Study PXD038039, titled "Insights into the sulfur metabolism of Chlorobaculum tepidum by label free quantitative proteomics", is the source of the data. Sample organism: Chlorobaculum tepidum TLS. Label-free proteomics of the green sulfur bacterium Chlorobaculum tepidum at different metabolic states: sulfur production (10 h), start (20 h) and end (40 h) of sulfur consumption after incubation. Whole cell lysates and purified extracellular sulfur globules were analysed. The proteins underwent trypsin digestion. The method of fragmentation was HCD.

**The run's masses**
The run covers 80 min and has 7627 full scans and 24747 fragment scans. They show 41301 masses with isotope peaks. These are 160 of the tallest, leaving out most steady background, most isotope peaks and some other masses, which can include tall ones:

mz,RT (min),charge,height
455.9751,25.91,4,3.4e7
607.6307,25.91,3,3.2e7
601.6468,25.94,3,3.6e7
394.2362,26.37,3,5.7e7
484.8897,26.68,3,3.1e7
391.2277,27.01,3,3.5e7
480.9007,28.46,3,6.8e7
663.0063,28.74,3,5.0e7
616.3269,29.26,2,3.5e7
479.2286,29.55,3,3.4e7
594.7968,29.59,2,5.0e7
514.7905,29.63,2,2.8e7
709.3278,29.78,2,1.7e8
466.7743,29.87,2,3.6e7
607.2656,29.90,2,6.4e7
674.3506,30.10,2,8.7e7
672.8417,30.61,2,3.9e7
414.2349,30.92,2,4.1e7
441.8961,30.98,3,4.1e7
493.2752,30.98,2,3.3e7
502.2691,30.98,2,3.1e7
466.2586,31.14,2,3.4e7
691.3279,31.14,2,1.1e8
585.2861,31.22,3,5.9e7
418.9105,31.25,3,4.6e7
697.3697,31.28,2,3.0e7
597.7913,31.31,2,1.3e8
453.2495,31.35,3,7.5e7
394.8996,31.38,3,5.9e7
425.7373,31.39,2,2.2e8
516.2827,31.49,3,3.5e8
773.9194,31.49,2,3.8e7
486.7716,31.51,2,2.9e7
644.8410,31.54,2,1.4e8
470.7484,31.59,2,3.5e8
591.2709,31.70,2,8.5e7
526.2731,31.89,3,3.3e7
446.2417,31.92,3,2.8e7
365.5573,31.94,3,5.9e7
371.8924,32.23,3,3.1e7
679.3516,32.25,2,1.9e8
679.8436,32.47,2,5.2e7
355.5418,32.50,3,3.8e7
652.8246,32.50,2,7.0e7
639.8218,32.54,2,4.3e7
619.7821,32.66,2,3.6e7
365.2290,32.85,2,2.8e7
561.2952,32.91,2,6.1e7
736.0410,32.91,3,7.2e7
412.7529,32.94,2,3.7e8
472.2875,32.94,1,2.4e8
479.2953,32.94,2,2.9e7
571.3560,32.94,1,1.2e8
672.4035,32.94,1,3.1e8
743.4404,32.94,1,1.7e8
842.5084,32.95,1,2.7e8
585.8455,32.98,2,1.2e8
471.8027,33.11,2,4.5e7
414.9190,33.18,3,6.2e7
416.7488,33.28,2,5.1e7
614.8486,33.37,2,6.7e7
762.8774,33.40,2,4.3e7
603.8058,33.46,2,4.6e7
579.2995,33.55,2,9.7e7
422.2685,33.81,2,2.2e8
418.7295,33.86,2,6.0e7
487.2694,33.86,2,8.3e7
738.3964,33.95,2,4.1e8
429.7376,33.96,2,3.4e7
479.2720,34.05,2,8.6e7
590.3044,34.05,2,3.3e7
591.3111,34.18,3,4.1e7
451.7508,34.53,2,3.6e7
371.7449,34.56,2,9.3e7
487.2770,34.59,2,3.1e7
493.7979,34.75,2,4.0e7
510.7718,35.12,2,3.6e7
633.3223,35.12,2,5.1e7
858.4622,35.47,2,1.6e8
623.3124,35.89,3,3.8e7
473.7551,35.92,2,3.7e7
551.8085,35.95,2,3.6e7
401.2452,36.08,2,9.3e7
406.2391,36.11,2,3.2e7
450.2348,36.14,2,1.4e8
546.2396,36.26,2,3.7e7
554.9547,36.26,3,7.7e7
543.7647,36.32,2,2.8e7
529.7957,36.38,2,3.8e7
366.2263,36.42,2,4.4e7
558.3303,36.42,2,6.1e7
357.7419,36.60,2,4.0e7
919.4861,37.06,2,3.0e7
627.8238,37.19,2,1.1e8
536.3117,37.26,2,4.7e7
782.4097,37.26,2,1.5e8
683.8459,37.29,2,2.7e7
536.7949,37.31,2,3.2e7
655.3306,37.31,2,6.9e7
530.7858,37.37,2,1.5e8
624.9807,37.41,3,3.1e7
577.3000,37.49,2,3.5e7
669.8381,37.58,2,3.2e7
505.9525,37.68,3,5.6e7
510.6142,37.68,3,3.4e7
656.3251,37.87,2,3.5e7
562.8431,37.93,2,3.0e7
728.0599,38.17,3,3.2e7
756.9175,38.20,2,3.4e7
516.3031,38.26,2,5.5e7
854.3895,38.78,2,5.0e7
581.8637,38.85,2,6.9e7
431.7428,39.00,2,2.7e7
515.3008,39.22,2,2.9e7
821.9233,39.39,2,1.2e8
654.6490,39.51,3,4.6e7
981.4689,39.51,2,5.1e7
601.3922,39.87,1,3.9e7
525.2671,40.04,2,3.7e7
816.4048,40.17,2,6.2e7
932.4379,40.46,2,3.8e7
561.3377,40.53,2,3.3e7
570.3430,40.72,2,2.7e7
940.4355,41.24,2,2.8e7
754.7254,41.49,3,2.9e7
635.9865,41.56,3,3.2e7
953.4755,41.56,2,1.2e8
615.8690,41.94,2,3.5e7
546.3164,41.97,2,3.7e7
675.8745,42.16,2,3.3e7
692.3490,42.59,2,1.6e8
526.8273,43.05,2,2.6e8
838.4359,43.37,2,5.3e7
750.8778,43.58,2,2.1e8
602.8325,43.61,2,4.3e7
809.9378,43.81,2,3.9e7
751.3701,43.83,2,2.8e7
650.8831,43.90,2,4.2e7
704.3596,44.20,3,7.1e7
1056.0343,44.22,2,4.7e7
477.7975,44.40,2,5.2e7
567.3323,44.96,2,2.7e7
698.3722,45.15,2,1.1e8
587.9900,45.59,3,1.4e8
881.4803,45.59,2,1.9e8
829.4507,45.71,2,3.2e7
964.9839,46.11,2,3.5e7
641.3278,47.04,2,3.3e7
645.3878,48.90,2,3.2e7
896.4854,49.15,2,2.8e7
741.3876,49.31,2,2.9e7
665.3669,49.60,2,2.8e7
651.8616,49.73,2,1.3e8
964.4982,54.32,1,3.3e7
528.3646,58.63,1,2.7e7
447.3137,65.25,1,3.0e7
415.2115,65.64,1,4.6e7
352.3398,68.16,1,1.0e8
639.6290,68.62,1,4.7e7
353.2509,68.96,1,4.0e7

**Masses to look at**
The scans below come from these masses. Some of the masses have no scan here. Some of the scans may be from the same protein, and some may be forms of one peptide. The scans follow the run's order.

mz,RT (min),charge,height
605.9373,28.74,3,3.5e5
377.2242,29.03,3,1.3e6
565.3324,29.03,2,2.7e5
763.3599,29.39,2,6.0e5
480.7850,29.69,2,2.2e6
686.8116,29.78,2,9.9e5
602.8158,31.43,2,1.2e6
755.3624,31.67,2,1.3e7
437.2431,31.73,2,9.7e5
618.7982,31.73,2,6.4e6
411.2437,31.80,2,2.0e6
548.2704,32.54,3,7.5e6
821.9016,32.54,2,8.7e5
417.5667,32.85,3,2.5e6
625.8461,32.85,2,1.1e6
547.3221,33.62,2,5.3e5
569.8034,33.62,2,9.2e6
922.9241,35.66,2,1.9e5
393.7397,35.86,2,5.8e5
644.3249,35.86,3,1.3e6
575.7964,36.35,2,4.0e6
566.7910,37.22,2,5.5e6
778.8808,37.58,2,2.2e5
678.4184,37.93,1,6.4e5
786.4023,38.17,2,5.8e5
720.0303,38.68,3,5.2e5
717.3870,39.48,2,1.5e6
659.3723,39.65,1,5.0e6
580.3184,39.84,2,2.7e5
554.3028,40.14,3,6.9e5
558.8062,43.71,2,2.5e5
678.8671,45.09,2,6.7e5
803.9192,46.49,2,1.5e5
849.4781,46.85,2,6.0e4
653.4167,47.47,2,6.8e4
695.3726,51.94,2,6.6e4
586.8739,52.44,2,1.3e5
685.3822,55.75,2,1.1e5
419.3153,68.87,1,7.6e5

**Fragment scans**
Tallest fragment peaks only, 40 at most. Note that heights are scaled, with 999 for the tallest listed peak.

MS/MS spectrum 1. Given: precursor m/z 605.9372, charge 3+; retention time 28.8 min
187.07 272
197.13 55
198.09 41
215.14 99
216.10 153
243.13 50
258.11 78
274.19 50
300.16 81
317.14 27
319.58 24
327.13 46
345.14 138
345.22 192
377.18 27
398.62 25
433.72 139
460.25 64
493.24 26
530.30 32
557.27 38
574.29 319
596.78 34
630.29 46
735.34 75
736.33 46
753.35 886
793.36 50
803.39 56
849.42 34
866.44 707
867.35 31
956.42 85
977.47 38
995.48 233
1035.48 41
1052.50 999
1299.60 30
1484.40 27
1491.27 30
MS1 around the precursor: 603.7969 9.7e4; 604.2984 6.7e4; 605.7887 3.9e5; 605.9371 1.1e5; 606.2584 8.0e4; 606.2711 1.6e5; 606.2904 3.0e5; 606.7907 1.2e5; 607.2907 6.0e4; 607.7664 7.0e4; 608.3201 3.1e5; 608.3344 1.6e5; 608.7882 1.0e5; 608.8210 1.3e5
Explained peaks:
493.24	y5
630.29	y6 +H
793.36	y7 +Y
956.42	y8 +Y
1299.60	y11 +TEI
258.11	internal AEG
Leading candidate: MAEGQTEIYYHSGSSR 0.90

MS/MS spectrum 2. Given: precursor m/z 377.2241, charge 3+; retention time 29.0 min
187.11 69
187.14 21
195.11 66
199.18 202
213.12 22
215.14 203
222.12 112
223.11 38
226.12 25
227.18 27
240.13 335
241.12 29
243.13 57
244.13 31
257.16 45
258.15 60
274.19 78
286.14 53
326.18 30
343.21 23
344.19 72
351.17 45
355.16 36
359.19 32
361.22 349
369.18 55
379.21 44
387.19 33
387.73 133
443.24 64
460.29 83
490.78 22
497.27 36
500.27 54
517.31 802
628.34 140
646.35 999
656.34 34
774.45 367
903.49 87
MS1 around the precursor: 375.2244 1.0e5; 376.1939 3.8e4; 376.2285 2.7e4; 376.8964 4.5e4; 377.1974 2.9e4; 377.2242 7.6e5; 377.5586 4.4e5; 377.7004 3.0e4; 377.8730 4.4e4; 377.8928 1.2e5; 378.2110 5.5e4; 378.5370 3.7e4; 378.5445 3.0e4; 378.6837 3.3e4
Explained peaks:
274.19	y2 +VR
361.22	y3 +S
460.29	y4 +V
517.31	y5 +G
646.35	y6 +E
774.45	y7 +K
387.73	y7^2+
903.49	y8 +E
227.18	b2 +IL
257.16	y2-NH3
343.21	y3-H2O
344.19	y3-NH3
628.34	y6-H2O
379.21	y7-NH3^2+
443.24	y8-H2O^2+
199.18	a2
187.11	internal VS
215.14	internal LE-CO
226.12	internal GVS-H2O
240.13	internal EK-H2O
243.13	internal LE
244.13	internal GVS
258.15	internal EK
286.14	internal EGV
369.18	internal EKE-H2O
387.19	internal EKE
500.27	internal LEKE
Leading candidate: ILEKEGVSVR 0.99

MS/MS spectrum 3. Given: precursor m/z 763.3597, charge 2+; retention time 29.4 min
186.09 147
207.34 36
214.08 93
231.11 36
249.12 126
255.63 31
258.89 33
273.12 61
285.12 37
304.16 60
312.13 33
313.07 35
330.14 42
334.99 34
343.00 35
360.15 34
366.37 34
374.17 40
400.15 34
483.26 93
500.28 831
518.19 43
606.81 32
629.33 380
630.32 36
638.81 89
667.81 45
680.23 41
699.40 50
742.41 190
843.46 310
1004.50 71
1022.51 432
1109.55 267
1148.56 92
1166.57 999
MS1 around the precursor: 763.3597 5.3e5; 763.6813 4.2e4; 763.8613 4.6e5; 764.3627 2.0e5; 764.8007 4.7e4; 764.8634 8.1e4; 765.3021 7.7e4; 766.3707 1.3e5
Explained peaks: none
Leading candidate: unidentified

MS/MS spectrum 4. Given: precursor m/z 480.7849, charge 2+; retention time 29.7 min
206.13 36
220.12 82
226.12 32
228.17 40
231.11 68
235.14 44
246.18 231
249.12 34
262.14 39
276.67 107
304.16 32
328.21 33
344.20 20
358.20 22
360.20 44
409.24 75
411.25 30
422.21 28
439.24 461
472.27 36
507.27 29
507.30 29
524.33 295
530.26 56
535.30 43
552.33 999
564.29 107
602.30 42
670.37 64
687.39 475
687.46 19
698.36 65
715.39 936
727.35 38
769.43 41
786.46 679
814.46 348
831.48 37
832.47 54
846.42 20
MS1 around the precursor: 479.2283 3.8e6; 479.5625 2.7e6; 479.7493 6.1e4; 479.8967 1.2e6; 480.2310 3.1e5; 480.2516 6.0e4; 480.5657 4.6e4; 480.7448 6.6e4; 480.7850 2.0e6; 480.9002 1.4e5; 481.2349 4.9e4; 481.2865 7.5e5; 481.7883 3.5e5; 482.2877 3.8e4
Explained peaks:
246.18	y2 +VK
409.24	y3 +Y
439.24	b4
220.12	b4^2+
552.33	b5 +L
276.67	b5^2+
715.39	b6 +Y
358.20	b6^2+
814.46	b7 +V
228.17	y2-H2O
422.21	b4-NH3
535.30	b5-NH3
698.36	b6-NH3
411.25	a4
524.33	a5
687.39	a6
786.46	a7
472.27	precursor-NH3^2+
226.12	internal PQ
Leading candidate: RGPQLYVK 0.99

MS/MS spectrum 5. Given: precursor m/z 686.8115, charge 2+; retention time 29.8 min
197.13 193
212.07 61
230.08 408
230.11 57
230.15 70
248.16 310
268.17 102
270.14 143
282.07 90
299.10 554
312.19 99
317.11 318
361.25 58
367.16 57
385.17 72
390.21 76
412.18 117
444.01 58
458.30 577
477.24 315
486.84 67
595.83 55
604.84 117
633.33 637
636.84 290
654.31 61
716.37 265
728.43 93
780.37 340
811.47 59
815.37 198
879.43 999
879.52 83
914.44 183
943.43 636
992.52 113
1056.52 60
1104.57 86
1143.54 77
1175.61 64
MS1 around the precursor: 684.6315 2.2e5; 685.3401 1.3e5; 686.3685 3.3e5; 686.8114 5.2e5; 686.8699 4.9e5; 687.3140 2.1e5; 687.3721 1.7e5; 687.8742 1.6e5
Explained peaks:
390.21	y3 +SQR
477.24	y4 +S
633.33	y6 +GV
780.37	y7 +M(+15.99)
943.43	y8 +Y
1056.52	y9 +I
1143.54	y10 +S
230.08	b2 +DN
317.11	b3 +S
716.37	y7-CH4SO
879.43	y8-CH4SO
992.52	y9-CH4SO
212.07	b2-H2O
299.10	b3-H2O
412.18	b4-H2O
Leading candidate: DNSIYM(+15.99)GVSSQR 0.99
Another precursor seems to contribute: VPATQM(+15.99)GNVPLTK, 2+, precursor 686.37. Ions: b2 197.13, y2 248.16, b3 268.17, y3 361.25, y4 458.30, y7 728.43, b8 815.37, b9 914.44, y10 1104.57, y11 1175.61

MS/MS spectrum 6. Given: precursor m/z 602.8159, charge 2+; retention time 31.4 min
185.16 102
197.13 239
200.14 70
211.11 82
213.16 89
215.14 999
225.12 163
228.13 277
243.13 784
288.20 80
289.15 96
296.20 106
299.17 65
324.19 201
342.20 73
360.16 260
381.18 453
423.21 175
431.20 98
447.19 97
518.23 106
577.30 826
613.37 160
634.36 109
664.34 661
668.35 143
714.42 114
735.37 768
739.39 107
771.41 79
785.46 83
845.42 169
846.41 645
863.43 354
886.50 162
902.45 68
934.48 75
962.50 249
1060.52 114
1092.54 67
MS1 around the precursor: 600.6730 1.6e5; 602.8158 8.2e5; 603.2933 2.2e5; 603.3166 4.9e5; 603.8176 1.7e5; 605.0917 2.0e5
Explained peaks:
381.18	y3 +M(+31.99)AK
577.30	y5 +PV
289.15	y5^2+
664.34	y6 +S
735.37	y7 +A
863.43	y8 +Q
962.50	y9 +V
243.13	b2 +EL
342.20	b3 +V
200.14	y2-H2O
845.42	y8-H2O
846.41	y8-NH3
423.21	y8-H2O^2+
225.12	b2-H2O
324.19	b3-H2O
215.14	a2
185.16	internal LV-CO
197.13	internal PV
213.16	internal LV
228.13	internal VQ
299.17	internal VQA
360.16	internal PVM(+31.99)
431.20	internal PVM(+31.99)A
447.19	internal SPVM(+31.99)
Leading candidate: ELVQASPVM(+31.99)AK 0.85

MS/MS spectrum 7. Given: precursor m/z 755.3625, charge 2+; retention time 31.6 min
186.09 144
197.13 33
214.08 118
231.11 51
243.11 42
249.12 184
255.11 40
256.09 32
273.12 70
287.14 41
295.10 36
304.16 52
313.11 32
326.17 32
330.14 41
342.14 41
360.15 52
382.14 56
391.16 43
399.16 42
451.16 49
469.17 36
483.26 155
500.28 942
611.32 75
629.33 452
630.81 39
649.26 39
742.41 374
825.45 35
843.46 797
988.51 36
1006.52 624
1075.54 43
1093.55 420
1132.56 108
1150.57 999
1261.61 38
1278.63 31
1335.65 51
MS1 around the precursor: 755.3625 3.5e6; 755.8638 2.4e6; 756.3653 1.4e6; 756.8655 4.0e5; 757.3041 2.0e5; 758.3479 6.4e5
Explained peaks:
304.16	y2 +ER
500.28	y4 +PV
629.33	y5 +E
742.41	y6 +I
843.46	y7 +T
1006.52	y8 +Y
1093.55	y9 +S
1150.57	y10 +G
1278.63	y11 +Q
1335.65	y12 +G
360.15	b4
287.14	y2-NH3
483.26	y4-NH3
611.32	y5-H2O
825.45	y7-H2O
988.51	y8-H2O
1075.54	y9-H2O
1132.56	y10-H2O
1261.61	y11-NH3
630.81	y11-H2O^2+
214.08	b3-H2O
342.14	b4-H2O
399.16	b5-H2O
649.26	b7-H2O
186.09	internal GQ
197.13	internal PV
243.11	internal GQG
255.11	internal SGQ-H2O
273.12	internal SGQ
326.17	internal EPV
330.14	internal SGQG
Leading candidate: SSGQGSYTIEPVER 0.99

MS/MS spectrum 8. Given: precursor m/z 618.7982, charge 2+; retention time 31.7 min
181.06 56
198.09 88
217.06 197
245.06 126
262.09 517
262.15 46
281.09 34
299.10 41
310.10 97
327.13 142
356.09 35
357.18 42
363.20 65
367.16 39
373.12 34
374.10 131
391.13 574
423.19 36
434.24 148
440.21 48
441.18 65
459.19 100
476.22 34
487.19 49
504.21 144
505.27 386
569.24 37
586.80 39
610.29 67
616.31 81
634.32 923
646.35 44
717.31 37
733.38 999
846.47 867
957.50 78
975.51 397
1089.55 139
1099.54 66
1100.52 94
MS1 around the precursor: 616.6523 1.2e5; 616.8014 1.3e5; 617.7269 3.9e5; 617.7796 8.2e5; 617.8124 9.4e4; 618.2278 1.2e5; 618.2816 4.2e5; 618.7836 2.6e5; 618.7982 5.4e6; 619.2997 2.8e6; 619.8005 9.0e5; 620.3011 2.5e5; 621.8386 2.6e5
Explained peaks:
262.15	y2 +RS
363.20	y3 +T
434.24	y4 +A
505.27	y5 +A
634.32	y6 +E
733.38	y7 +V
846.47	y8 +L
975.51	y9 +E
1089.55	y10 +N
262.09	b2 +M(+15.99)N
391.13	b3 +E
504.21	b4 +L
616.31	y6-H2O
957.50	y9-H2O
198.09	b2-CH4SO
245.06	b2-NH3
327.13	b3-CH4SO
373.12	b3-H2O
374.10	b3-NH3
440.21	b4-CH4SO
487.19	b4-NH3
476.22	a4
586.80	precursor-CH4SO^2+
610.29	precursor-NH3^2+
357.18	internal NEL
Leading candidate: M(+15.99)NELVEAATRS 0.99

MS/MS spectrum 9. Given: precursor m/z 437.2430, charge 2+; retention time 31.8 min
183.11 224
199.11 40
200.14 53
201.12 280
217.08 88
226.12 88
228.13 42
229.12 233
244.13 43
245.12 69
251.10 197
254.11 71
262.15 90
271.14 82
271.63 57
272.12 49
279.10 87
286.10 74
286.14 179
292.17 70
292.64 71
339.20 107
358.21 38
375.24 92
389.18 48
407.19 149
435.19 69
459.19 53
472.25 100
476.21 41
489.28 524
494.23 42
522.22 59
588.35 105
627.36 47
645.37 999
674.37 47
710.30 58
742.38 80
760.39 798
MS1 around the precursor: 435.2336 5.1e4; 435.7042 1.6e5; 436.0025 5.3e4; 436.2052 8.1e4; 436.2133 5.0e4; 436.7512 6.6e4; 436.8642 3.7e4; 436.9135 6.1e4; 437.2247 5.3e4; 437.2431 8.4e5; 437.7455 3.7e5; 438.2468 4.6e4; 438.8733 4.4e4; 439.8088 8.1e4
Explained peaks:
262.15	y2 +SR
375.24	y3 +L
489.28	y4 +N
588.35	y5 +V
645.37	y6 +G
760.39	y7 +D
229.12	b2 +LD
286.14	b3 +G
245.12	y2-NH3
358.21	y3-NH3
472.25	y4-NH3
627.36	y6-H2O
742.38	y7-H2O
201.12	a2
200.14	internal NL-CO
228.13	internal NL
271.14	internal GVN
272.12	internal DGV
Leading candidate: LDGVNLSR 0.99

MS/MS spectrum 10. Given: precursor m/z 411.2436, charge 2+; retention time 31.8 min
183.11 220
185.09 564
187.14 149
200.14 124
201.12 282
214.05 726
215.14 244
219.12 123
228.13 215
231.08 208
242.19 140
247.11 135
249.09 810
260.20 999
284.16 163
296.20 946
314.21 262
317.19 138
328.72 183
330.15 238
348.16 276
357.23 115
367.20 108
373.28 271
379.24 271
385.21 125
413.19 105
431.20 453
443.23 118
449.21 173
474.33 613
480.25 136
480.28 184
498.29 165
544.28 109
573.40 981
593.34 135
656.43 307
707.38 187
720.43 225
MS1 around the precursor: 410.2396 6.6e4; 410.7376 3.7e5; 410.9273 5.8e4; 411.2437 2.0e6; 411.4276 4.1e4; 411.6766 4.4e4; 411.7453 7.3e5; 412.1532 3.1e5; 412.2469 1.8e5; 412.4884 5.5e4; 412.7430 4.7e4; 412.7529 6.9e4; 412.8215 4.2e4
Explained peaks:
260.20	y2 +IK
373.28	y3 +I
474.33	y4 +T
573.40	y5 +V
720.43	y6 +M(+15.99)
249.09	b2 +TM(+15.99)
348.16	b3 +V
449.21	b4 +T
242.19	y2-H2O
656.43	y6-CH4SO
185.09	b2-CH4SO
231.08	b2-H2O
284.16	b3-CH4SO
330.15	b3-H2O
385.21	b4-CH4SO
431.20	b4-H2O
498.29	b5-CH4SO
544.28	b5-H2O
379.24	precursor-CH4SO^2+
183.11	internal VT-H2O
187.14	internal TI-CO
201.12	internal VT
215.14	internal TI
219.12	internal M(+15.99)V-CO
247.11	internal M(+15.99)V
296.20	internal VTI-H2O
314.21	internal VTI
Leading candidate: TM(+15.99)VTIIK 0.99

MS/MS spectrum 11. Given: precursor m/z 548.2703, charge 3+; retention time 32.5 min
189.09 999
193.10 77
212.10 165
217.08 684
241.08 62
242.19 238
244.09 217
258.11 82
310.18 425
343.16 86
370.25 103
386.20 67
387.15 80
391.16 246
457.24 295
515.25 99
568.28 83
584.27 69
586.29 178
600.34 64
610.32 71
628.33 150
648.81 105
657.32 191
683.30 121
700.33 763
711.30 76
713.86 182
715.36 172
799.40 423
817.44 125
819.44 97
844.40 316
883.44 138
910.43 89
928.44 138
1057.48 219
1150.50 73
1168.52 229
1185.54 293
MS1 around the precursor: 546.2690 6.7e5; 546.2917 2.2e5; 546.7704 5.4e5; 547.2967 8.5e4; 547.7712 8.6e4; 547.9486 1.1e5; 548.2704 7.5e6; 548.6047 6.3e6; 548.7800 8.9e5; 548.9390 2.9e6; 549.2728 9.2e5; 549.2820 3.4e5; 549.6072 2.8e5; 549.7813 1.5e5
Explained peaks:
310.18	y2 +YK
457.24	y3 +F
586.29	y4 +E
700.33	y5 +N
799.40	y6 +V
928.44	y7 +E
1057.48	y8 +E
1185.54	y9 +Q
657.32	y10^2+ +K
713.86	y11^2+ +L
217.08	b2 +SE
715.36	b6
844.40	b7 +E
568.28	y4-H2O
683.30	y5-NH3
910.43	y7-H2O
1168.52	y9-NH3
584.27	y9-H2O^2+
648.81	y10-NH3^2+
189.09	a2
242.19	internal LK
244.09	internal NE
258.11	internal QE
343.16	internal EVN
370.25	internal LKQ
386.20	internal KQE
387.15	internal QEE
391.16	internal NEF
515.25	internal KQEE
Leading candidate: SELKQEEVNEFYK 0.99

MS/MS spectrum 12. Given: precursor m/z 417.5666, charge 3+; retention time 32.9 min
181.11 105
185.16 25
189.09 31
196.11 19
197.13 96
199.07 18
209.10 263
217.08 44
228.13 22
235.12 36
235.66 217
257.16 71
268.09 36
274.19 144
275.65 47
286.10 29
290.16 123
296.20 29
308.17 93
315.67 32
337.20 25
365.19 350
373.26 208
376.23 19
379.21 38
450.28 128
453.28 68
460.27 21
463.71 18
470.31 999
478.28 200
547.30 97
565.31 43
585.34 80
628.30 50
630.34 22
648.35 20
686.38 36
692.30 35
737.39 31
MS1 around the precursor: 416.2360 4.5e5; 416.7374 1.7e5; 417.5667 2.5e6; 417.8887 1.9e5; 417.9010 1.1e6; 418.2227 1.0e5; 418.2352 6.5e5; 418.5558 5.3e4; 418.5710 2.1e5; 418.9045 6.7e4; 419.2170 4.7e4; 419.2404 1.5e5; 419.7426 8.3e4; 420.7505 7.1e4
Explained peaks:
274.19	y2 +VR
373.26	y3 +V
470.31	y4 +P
235.66	y4^2+
585.34	y5 +D
686.38	y6 +T
209.10	b2 +HA
308.17	b3 +V
365.19	b4 +G
478.28	b5 +L
565.31	b6 +S
257.16	y2-NH3
453.28	y4-NH3
290.16	b3-H2O
460.27	b5-H2O
547.30	b6-H2O
648.35	b7-H2O
181.11	a2
450.28	a5
189.09	internal ST
197.13	internal PV
199.07	internal TD-H2O
217.08	internal TD
228.13	internal AVG
296.20	internal PVV
Leading candidate: HAVGLSTDPVVR 0.99

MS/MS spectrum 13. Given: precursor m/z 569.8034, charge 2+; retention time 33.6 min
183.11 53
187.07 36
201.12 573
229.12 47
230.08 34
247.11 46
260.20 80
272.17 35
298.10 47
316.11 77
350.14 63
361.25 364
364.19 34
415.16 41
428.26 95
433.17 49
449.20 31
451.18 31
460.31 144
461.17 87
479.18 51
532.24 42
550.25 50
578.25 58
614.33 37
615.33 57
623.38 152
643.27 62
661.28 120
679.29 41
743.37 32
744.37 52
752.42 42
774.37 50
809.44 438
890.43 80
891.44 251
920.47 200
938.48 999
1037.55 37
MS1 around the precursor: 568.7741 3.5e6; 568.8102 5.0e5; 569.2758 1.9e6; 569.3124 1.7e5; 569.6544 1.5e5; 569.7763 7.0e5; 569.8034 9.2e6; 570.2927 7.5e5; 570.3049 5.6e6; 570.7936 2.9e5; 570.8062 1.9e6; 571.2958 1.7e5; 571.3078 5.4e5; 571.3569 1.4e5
Explained peaks:
260.20	y2 +LK
361.25	y3 +T
460.31	y4 +V
623.38	y5 +Y
752.42	y6 +E
809.44	y7 +G
938.48	y8 +E
1037.55	y9 +V
201.12	b2 +TV
679.29	b6
920.47	y8-H2O
183.11	b2-H2O
661.28	b6-H2O
187.07	internal EG
229.12	internal VE
298.10	internal EGE-H2O
316.11	internal EGE
350.14	internal GEY
364.19	internal YVT
449.20	internal GEYV
479.18	internal EGEY
Leading candidate: TVEGEYVTLK 0.99
Another precursor seems to contribute: VM(+15.99)FEADGVPR, 2+, precursor 568.77. Ions: b2 247.11, y2 272.17, y4 428.26, y6 614.33, y7 743.37, y8 890.43

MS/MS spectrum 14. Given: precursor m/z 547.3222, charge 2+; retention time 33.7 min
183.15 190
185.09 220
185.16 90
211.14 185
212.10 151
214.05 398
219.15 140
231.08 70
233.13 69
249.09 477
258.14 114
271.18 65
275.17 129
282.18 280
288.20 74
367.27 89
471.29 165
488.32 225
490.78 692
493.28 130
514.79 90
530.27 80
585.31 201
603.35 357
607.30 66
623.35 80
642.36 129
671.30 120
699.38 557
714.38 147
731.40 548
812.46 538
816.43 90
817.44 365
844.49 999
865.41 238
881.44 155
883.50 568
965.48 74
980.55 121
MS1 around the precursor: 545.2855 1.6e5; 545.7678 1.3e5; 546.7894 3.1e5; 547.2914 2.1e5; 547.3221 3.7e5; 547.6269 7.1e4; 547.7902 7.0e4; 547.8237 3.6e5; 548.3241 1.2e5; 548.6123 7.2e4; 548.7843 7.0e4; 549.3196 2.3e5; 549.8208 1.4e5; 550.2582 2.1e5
Explained peaks:
275.17	y2 +QK
471.29	y4 +PV
642.36	y6 +GN
699.38	y7 +G
812.46	y8 +L
883.50	y9 +A
980.55	y10 +P
490.78	y10^2+
211.14	b2 +IP
282.18	b3 +A
623.35	b7
258.14	y2-NH3
183.15	a2
Leading candidate: IPALGGNPVQK 0.99
Another precursor seems to contribute: TM(+15.99)LQDTVLR, 2+, precursor 546.79. Ions: b2 249.09, y2 288.20, y4 488.32, y5 603.35, y6 731.40, y7 844.49

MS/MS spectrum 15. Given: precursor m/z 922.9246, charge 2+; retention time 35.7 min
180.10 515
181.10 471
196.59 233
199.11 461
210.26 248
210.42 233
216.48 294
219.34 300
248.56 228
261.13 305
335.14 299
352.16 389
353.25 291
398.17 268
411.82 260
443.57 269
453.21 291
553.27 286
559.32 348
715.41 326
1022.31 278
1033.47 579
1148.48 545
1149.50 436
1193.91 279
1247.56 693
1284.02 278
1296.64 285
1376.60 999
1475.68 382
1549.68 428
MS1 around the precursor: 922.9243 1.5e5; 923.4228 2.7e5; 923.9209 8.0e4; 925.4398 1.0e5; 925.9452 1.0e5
Explained peaks: none
Leading candidate: no reliable match

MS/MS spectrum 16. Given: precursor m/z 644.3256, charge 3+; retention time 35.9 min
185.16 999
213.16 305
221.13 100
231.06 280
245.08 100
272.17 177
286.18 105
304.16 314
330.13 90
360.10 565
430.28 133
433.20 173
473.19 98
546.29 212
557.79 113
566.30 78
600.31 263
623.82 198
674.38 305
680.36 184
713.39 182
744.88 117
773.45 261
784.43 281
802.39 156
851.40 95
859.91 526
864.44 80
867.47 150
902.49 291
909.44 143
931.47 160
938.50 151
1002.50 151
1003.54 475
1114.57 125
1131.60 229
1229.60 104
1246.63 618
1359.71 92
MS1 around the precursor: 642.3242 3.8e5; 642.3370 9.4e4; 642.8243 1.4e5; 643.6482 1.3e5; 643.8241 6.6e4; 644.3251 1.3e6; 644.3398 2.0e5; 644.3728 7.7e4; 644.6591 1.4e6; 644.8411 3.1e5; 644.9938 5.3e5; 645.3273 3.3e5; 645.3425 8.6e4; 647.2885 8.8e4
Explained peaks:
304.16	y2 +ER
433.20	y3 +E
546.29	y4 +L
674.38	y5 +K
773.45	y6 +V
902.49	y7 +E
1003.54	y8 +T
1131.60	y9 +Q
566.30	y9^2+
1246.63	y10 +D
623.82	y10^2+
1359.71	y11 +I
680.36	y11^2+
744.88	y12^2+ +E
802.39	y13^2+ +D
859.91	y14^2+ +D
909.44	y15^2+ +V
213.16	b2 +IV
1114.57	y9-NH3
557.79	y9-NH3^2+
1229.60	y10-NH3
851.40	y14-NH3^2+
185.16	a2
231.06	internal DD
245.08	internal DE
330.13	internal VDD
360.10	internal DDE
473.19	internal DDEI
Leading candidate: IVDDEIDQTEVKLEER 0.99

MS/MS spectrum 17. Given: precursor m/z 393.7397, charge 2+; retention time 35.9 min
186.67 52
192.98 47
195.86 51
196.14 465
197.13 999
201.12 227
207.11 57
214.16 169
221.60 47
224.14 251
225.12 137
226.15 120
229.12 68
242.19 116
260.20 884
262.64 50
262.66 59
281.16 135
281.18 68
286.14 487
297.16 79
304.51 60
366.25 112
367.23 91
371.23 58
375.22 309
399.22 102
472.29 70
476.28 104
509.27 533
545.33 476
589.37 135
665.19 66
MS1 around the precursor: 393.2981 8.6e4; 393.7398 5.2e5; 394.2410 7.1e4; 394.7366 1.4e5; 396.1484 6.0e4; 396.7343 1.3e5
Explained peaks:
260.20	y2 +IK
375.22	y3 +D
545.33	y5 +GI
242.19	y2-H2O
224.14	b2-H2O
225.12	b2-NH3
281.16	b3-H2O
509.27	b5-H2O
214.16	a2
201.12	internal ID-CO
229.12	internal ID
286.14	internal GID
399.22	internal LGID
Leading candidate: QLGIDIK 0.90

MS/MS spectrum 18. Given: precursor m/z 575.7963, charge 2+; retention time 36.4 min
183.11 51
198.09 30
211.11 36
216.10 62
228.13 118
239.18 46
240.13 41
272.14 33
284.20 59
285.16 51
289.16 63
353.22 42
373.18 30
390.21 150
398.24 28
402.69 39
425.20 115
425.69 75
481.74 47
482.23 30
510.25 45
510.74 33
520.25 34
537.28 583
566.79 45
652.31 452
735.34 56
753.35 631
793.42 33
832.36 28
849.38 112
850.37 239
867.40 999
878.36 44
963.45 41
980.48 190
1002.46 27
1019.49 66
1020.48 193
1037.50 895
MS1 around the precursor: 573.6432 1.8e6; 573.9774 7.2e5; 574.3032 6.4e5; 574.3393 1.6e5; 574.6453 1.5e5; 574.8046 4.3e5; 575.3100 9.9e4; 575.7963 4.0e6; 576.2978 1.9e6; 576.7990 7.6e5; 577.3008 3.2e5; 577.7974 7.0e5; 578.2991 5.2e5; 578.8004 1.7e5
Explained peaks:
289.16	y2 +NR
390.21	y3 +T
537.28	y4 +F
652.31	y5 +D
753.35	y6 +T
867.40	y7 +N
980.48	y8 +L
1037.50	y9 +G
284.20	b3 +IGL
398.24	b4 +N
272.14	y2-NH3
373.18	y3-NH3
520.25	y4-NH3
735.34	y6-H2O
849.38	y7-H2O
850.37	y7-NH3
425.20	y7-H2O^2+
425.69	y7-NH3^2+
963.45	y8-NH3
481.74	y8-H2O^2+
482.23	y8-NH3^2+
1019.49	y9-H2O
1020.48	y9-NH3
510.25	y9-H2O^2+
510.74	y9-NH3^2+
566.79	precursor-H2O^2+
198.09	internal NT-H2O
216.10	internal NT
228.13	internal LN
285.16	internal GLN
Leading candidate: IGLNTDFTNR 0.99

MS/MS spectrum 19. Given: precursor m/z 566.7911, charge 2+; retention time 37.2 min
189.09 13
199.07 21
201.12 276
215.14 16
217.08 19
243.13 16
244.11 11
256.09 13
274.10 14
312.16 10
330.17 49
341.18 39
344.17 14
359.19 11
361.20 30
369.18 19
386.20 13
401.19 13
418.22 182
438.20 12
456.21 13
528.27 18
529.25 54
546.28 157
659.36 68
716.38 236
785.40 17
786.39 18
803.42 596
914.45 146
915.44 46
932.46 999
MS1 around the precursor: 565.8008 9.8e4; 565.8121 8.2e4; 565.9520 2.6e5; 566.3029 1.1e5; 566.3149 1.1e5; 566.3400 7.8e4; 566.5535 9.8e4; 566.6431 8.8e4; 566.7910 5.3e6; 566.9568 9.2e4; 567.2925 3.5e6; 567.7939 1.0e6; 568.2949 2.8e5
Explained peaks:
361.20	y2 +WR
418.22	y3 +G
546.28	y4 +Q
659.36	y5 +L
716.38	y6 +G
803.42	y7 +S
932.46	y8 +E
201.12	b2 +SI
330.17	b3 +E
344.17	y2-NH3
401.19	y3-NH3
528.27	y4-H2O
529.25	y4-NH3
785.40	y7-H2O
786.39	y7-NH3
914.45	y8-H2O
915.44	y8-NH3
312.16	b3-H2O
456.21	b5-H2O
189.09	internal ES-CO
199.07	internal ES-H2O
215.14	internal IE-CO
217.08	internal ES
243.13	internal IE
244.11	internal GW
256.09	internal ESG-H2O
274.10	internal ESG
386.20	internal SGLQ
Leading candidate: SIESGLQGWR 0.99

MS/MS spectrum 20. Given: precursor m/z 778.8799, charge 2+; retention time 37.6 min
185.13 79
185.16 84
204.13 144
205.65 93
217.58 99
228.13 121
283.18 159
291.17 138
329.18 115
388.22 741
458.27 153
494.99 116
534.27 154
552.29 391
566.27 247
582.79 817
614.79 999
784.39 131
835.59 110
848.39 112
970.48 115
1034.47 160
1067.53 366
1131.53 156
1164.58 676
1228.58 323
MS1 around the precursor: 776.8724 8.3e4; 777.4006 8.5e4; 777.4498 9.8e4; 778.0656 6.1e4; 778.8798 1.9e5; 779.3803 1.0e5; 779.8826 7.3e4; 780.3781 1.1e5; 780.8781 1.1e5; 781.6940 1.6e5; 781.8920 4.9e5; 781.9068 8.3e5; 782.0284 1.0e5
Explained peaks:
458.27	y4
848.39	y7 +ENM(+15.99)
1034.47	y8 +W
1131.53	y9 +P
566.27	y9^2+
1228.58	y10 +P
614.79	y10^2+
228.13	b3 +GIG
329.18	b4 +T
784.39	y7-CH4SO
970.48	y8-CH4SO
1067.53	y9-CH4SO
534.27	y9-CH4SO^2+
1164.58	y10-CH4SO
582.79	y10-CH4SO^2+
Leading candidate: GIGTPPWENM(+15.99)PVSR 0.90

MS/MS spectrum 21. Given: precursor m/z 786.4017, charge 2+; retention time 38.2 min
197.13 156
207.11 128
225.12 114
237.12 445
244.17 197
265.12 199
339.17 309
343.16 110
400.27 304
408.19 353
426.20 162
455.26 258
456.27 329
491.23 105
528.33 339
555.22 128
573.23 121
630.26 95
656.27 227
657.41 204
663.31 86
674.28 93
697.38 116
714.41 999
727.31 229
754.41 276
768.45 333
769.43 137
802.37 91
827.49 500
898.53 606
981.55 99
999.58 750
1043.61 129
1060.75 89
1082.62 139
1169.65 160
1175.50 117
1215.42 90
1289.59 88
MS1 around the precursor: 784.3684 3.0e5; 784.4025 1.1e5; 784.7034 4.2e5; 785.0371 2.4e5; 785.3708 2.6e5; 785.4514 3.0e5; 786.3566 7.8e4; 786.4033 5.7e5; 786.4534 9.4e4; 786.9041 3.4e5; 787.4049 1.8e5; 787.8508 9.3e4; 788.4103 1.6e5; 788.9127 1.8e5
Explained peaks:
244.17	y2 +PK
400.27	y3 +R
528.33	y4 +Q
714.41	y5 +W
827.49	y6 +L
898.53	y7 +A
999.58	y8 +T
225.12	b2 +(-17.03)-QI
339.17	b3 +N
426.20	b4 +S
573.23	b5 +M(+15.99)
674.28	b6 +T
697.38	y5-NH3
1082.62	y9-CH4SO
1169.65	y10-CH4SO
207.11	b2-H2O
408.19	b4-H2O
555.22	b5-H2O
656.27	b6-H2O
727.31	b7-H2O
197.13	a2
754.41	precursor-CH4SO^2+
Leading candidate: (-17.03)-QINSM(+15.99)TALWQRPK 0.99

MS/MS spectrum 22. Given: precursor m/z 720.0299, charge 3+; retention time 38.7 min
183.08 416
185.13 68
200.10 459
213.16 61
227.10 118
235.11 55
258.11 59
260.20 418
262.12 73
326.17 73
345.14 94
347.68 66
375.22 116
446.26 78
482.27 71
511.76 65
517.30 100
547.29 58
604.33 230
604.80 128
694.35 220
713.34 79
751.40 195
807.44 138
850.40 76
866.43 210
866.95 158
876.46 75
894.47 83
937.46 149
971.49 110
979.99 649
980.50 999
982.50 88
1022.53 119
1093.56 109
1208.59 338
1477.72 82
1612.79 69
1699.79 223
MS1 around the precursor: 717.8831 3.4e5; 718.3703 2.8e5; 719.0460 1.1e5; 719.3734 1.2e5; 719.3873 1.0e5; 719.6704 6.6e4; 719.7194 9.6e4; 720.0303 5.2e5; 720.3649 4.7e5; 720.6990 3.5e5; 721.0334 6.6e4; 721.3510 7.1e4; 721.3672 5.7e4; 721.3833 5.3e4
Explained peaks:
260.20	y2 +LK
375.22	y3 +D
446.26	y4 +A
517.30	y5 +A
604.33	y6 +S
751.40	y7 +F
866.43	y8 +D
937.46	y9 +A
1477.72	y14
866.95	y16^2+ +VR
979.99	y18^2+ +PE
200.10	b2 +AQ
1093.56	b10
547.29	b10^2+
183.08	b2-NH3
227.10	internal PE
235.11	internal FS
258.11	internal AAD
326.17	internal PEV
345.14	internal SAAD
482.27	internal PEVR
694.35	internal PEVRPD
980.50	y18^2+ M+1
Leading candidate: AQPEVRPDLSQADFSAADLK 0.99

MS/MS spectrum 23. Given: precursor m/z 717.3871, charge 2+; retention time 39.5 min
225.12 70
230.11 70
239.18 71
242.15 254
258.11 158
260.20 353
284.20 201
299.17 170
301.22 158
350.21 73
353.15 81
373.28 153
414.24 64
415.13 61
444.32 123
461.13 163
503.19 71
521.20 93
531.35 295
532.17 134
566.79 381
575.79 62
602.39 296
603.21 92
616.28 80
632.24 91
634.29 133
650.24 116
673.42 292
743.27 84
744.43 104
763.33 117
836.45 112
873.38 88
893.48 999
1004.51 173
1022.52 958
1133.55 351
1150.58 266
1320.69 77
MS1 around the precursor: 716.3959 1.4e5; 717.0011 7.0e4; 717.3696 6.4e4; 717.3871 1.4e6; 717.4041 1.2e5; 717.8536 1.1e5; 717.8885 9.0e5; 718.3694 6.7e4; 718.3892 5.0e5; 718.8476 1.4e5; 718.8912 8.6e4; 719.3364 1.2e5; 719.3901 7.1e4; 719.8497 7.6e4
Explained peaks:
260.20	y2 +IK
373.28	y3 +I
444.32	y4 +A
531.35	y5 +S
602.39	y6 +A
673.42	y7 +A
836.45	y8 +M(+31.99)
893.48	y9 +G
1022.52	y10 +E
1150.58	y11 +Q
575.79	y11^2+
1320.69	y13 +GL
284.20	b3 +LGL
1004.51	y10-H2O
1133.55	y11-NH3
566.79	y11-H2O^2+
230.11	internal AAS
242.15	internal LQ
258.11	internal QE
299.17	internal GLQ
Leading candidate: LGLQEGM(+31.99)AASAIIK 0.90

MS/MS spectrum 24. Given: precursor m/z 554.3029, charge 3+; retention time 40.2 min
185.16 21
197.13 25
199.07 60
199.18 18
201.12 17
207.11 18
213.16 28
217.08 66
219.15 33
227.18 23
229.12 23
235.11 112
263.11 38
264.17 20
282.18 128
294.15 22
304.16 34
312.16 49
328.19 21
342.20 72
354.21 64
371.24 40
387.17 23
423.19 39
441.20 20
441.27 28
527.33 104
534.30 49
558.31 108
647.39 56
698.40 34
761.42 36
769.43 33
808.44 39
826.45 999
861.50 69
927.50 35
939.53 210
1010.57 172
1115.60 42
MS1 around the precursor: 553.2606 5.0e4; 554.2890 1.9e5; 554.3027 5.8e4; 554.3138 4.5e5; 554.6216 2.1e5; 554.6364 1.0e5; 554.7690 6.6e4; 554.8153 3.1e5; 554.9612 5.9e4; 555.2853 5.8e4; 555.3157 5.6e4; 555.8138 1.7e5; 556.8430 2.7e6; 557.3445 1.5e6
Explained peaks: none
Leading candidate: no confident match

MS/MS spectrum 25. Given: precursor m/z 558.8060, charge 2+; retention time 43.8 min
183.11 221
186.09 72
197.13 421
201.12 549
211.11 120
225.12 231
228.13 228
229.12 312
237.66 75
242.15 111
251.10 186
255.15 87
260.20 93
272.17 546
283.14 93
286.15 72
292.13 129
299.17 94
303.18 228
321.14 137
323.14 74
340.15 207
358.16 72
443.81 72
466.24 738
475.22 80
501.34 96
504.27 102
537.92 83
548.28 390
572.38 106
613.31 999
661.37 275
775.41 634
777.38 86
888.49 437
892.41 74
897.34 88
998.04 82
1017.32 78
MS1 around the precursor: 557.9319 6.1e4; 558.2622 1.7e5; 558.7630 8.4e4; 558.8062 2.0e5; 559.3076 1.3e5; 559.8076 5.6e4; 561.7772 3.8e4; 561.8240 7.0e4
Explained peaks:
272.17	y2 +PR
548.28	y4 +FE
661.37	y5 +L
775.41	y6 +N
888.49	y7 +I
229.12	b2 +EV
255.15	y2-NH3
211.11	b2-H2O
201.12	a2
Leading candidate: EVINLFEPR 0.99

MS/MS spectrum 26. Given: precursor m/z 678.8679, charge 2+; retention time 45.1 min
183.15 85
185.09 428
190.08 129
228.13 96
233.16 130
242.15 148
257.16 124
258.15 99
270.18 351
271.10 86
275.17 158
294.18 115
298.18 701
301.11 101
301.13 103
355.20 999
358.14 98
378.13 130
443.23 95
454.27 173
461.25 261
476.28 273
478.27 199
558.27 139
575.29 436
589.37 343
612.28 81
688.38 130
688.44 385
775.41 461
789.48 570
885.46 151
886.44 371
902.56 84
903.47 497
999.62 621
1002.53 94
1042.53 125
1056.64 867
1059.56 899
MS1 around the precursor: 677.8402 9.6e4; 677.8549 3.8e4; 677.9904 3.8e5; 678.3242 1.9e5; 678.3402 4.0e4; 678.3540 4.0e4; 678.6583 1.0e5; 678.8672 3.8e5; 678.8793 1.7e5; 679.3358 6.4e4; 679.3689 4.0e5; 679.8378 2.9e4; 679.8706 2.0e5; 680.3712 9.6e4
Explained peaks: none
Leading candidate: not identified
Some peaks fit a peptide that may have been co-isolated: DGQGPLTVISLTR, 2+, precursor 678.88. Ions: b3 301.11, b4 358.14, y4 476.28, y5 589.37, y6 688.44, y7 789.48, y8 902.56, y9 999.62, y10 1056.64

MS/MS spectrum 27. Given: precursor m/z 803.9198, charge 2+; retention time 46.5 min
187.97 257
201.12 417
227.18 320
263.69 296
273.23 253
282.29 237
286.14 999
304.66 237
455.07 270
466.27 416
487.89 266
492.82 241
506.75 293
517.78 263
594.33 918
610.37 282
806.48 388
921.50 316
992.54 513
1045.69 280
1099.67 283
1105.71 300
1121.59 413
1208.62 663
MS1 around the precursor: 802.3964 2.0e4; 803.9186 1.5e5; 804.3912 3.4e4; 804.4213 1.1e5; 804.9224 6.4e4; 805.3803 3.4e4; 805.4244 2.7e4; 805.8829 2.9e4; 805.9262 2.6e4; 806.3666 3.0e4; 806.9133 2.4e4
Explained peaks:
466.27	y4
594.33	y6 +GA
806.48	y8 +LV
921.50	y9 +D
992.54	y10 +A
1121.59	y11 +E
1208.62	y12 +S
286.14	b3 +GID
201.12	y2-NH3
Leading candidate: GIDLSEADLVGATFAK 0.99

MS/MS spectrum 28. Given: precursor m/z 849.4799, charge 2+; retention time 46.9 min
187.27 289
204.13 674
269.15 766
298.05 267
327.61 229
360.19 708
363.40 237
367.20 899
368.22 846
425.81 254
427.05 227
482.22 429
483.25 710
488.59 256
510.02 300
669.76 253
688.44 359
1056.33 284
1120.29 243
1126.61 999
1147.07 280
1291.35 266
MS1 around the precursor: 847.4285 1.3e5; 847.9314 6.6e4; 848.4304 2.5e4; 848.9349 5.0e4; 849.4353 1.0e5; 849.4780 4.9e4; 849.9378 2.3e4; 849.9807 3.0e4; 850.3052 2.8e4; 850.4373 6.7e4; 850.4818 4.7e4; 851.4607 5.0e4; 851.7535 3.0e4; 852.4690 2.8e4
Explained peaks:
688.44	y6
1126.61	y10
360.19	b3 +VLM(+15.99)
Leading candidate: VLM(+15.99)VLPPEDSVLLTR 0.60

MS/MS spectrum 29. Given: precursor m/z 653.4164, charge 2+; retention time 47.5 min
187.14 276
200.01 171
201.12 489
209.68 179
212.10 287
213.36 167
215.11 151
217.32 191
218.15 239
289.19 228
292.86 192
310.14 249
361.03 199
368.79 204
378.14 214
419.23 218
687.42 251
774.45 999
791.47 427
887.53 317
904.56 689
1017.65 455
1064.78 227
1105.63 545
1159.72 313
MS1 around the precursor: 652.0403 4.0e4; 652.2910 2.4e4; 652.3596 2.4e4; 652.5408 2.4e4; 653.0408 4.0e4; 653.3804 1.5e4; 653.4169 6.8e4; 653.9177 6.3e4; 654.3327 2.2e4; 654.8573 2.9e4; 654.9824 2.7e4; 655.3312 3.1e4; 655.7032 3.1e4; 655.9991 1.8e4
Explained peaks:
218.15	y2 +AK
289.19	y3 +A
791.47	b7
904.56	b8 +I
1017.65	b9 +L
1159.72	b11 +AA
201.12	y2-NH3
774.45	b7-NH3
887.53	b8-NH3
Leading candidate: (-17.03)-QIRPTLVILAAK 0.90

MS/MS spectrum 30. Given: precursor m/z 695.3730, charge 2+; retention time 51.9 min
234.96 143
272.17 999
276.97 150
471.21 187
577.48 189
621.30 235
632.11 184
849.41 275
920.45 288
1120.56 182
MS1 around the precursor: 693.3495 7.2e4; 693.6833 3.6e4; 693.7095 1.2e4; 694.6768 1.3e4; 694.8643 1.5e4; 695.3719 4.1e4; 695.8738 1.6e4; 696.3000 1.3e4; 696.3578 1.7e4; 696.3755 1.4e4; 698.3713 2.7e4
Explained peaks:
272.17	y2 +PR
621.30	y5 +FSD
849.41	y7 +DI
920.45	y8 +A
1120.56	y10 +SL
Leading candidate: GLVSLADIFSDPR 0.90

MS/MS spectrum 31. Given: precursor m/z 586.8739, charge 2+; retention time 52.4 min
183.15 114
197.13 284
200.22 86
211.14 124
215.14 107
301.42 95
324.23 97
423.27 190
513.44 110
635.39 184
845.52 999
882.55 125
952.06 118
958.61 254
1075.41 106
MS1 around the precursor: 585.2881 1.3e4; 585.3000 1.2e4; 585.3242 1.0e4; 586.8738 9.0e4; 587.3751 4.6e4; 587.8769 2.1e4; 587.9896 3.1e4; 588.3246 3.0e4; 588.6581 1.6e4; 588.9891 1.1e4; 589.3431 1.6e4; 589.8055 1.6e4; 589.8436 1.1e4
Explained peaks:
635.39	y5
845.52	y7 +PL
423.27	y7^2+
958.61	y8 +L
215.14	b2 +IT
197.13	b2-H2O
183.15	internal LP-CO
211.14	internal LP
324.23	internal LPL
Leading candidate: ITLPLIYALR 0.90

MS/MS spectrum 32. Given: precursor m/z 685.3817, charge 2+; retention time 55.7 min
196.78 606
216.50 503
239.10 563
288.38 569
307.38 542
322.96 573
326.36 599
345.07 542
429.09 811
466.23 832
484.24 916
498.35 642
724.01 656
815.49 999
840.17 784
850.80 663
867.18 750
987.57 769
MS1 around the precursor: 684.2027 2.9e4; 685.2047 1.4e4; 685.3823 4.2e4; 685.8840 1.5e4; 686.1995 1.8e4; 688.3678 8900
Explained peaks:
815.49	y7
987.57	y9 +TA
484.24	b5
466.23	b5-H2O
Leading candidate: (-17.03)-QSALTAELVDVLK 0.90

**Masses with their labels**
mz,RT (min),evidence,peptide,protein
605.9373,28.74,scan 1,MAEGQTEIYYHSGSSR,htpG
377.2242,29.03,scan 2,ILEKEGVSVR,"Transketolase, C-terminal subunit (Q8KE86)"
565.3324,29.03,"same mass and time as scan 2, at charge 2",ILEKEGVSVR,"Transketolase, C-terminal subunit (Q8KE86)"
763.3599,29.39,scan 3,unknown,-
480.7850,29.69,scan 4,RGPQLYVK,htpG
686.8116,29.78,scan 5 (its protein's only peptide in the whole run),DNSIYM(+15.99)GVSSQR,Biopolymer transporter ExbD (Q8KC41) (rests on one peptide)
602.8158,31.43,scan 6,ELVQASPVM(+31.99)AK,htpG
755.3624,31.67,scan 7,SSGQGSYTIEPVER,htpG
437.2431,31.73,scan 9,LDGVNLSR,Pentapeptide repeat family protein (Q8KEW0)
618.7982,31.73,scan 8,M(+15.99)NELVEAATRS,htpG
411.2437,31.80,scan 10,TM(+15.99)VTIIK,phoU
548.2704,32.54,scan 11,SELKQEEVNEFYK,htpG
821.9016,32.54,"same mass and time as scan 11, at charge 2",SELKQEEVNEFYK,htpG
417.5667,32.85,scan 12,HAVGLSTDPVVR,htpG
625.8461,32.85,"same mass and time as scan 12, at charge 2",HAVGLSTDPVVR,htpG
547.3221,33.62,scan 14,IPALGGNPVQK,"CRISPR-associated protein, CT1972 family (Q8KB26)"
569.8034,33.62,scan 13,TVEGEYVTLK,htpG
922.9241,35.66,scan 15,unknown,-
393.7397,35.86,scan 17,QLGIDIK,Polyprenyl synthetase (Q8KD49)
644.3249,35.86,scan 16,IVDDEIDQTEVKLEER,phoU
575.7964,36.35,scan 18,IGLNTDFTNR,htpG
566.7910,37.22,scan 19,SIESGLQGWR,htpG
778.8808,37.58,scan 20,GIGTPPWENM(+15.99)PVSR,"CRISPR-associated protein, CT1972 family (Q8KB26)"
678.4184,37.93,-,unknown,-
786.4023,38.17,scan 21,(-17.03)-QINSM(+15.99)TALWQRPK,htpG
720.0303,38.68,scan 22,AQPEVRPDLSQADFSAADLK,Pentapeptide repeat family protein (Q8KEW0)
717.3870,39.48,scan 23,LGLQEGM(+31.99)AASAIIK,Molybdenum-pterin-binding protein (Q8KBM1)
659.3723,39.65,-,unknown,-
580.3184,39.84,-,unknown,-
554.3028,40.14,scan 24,unknown,-
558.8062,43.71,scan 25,EVINLFEPR,"HemX protein, putative (H2VFK3)"
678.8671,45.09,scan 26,unknown,-
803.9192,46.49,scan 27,GIDLSEADLVGATFAK,Pentapeptide repeat family protein (Q8KEW0)
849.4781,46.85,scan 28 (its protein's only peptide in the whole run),VLM(+15.99)VLPPEDSVLLTR (uncertain),"recD, if the peptide is right (rests on one peptide)"
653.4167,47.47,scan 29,(-17.03)-QIRPTLVILAAK,Polyprenyl synthetase (Q8KD49)
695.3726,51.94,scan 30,GLVSLADIFSDPR,"CRISPR-associated protein, CT1972 family (Q8KB26)"
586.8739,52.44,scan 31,ITLPLIYALR,Polyprenyl synthetase (Q8KD49)
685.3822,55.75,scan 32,(-17.03)-QSALTAELVDVLK,Pentapeptide repeat family protein (Q8KEW0)
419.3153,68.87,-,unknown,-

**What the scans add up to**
- Scans 1, 4, 6, 7, 8, 11, 12, 13, 18, 19 and 21: 11 peptides of Chaperone protein HtpG (htpG, Q8KE61). These scans cover residues 152-161, 164-177, 222-247, 294-301, 336-346, 383-392, 406-415, 421-436, 581-592 and 619-629 of its 629 residues.
- Scans 9, 22, 27 and 32: 4 peptides of Pentapeptide repeat family protein (CT0572, Q8KEW0). These scans cover residues 23-58, 81-88 and 341-353 of its 359 residues.
- Scans 10 and 16: 2 peptides of Phosphate-specific transport system accessory protein PhoU (phoU, Q8KDZ4). These scans cover residues 48-63 and 80-86 of its 228 residues.
- Scans 14, 20 and 30: 3 peptides of CRISPR-associated protein, CT1972 family (CT1972, Q8KB26). These scans cover residues 19-42 and 233-246 of its 530 residues.
- Scans 17, 29 and 31: 3 peptides of Polyprenyl synthetase (CT1206, Q8KD49). These scans cover residues 46-57, 226-232 and 236-245 of its 324 residues.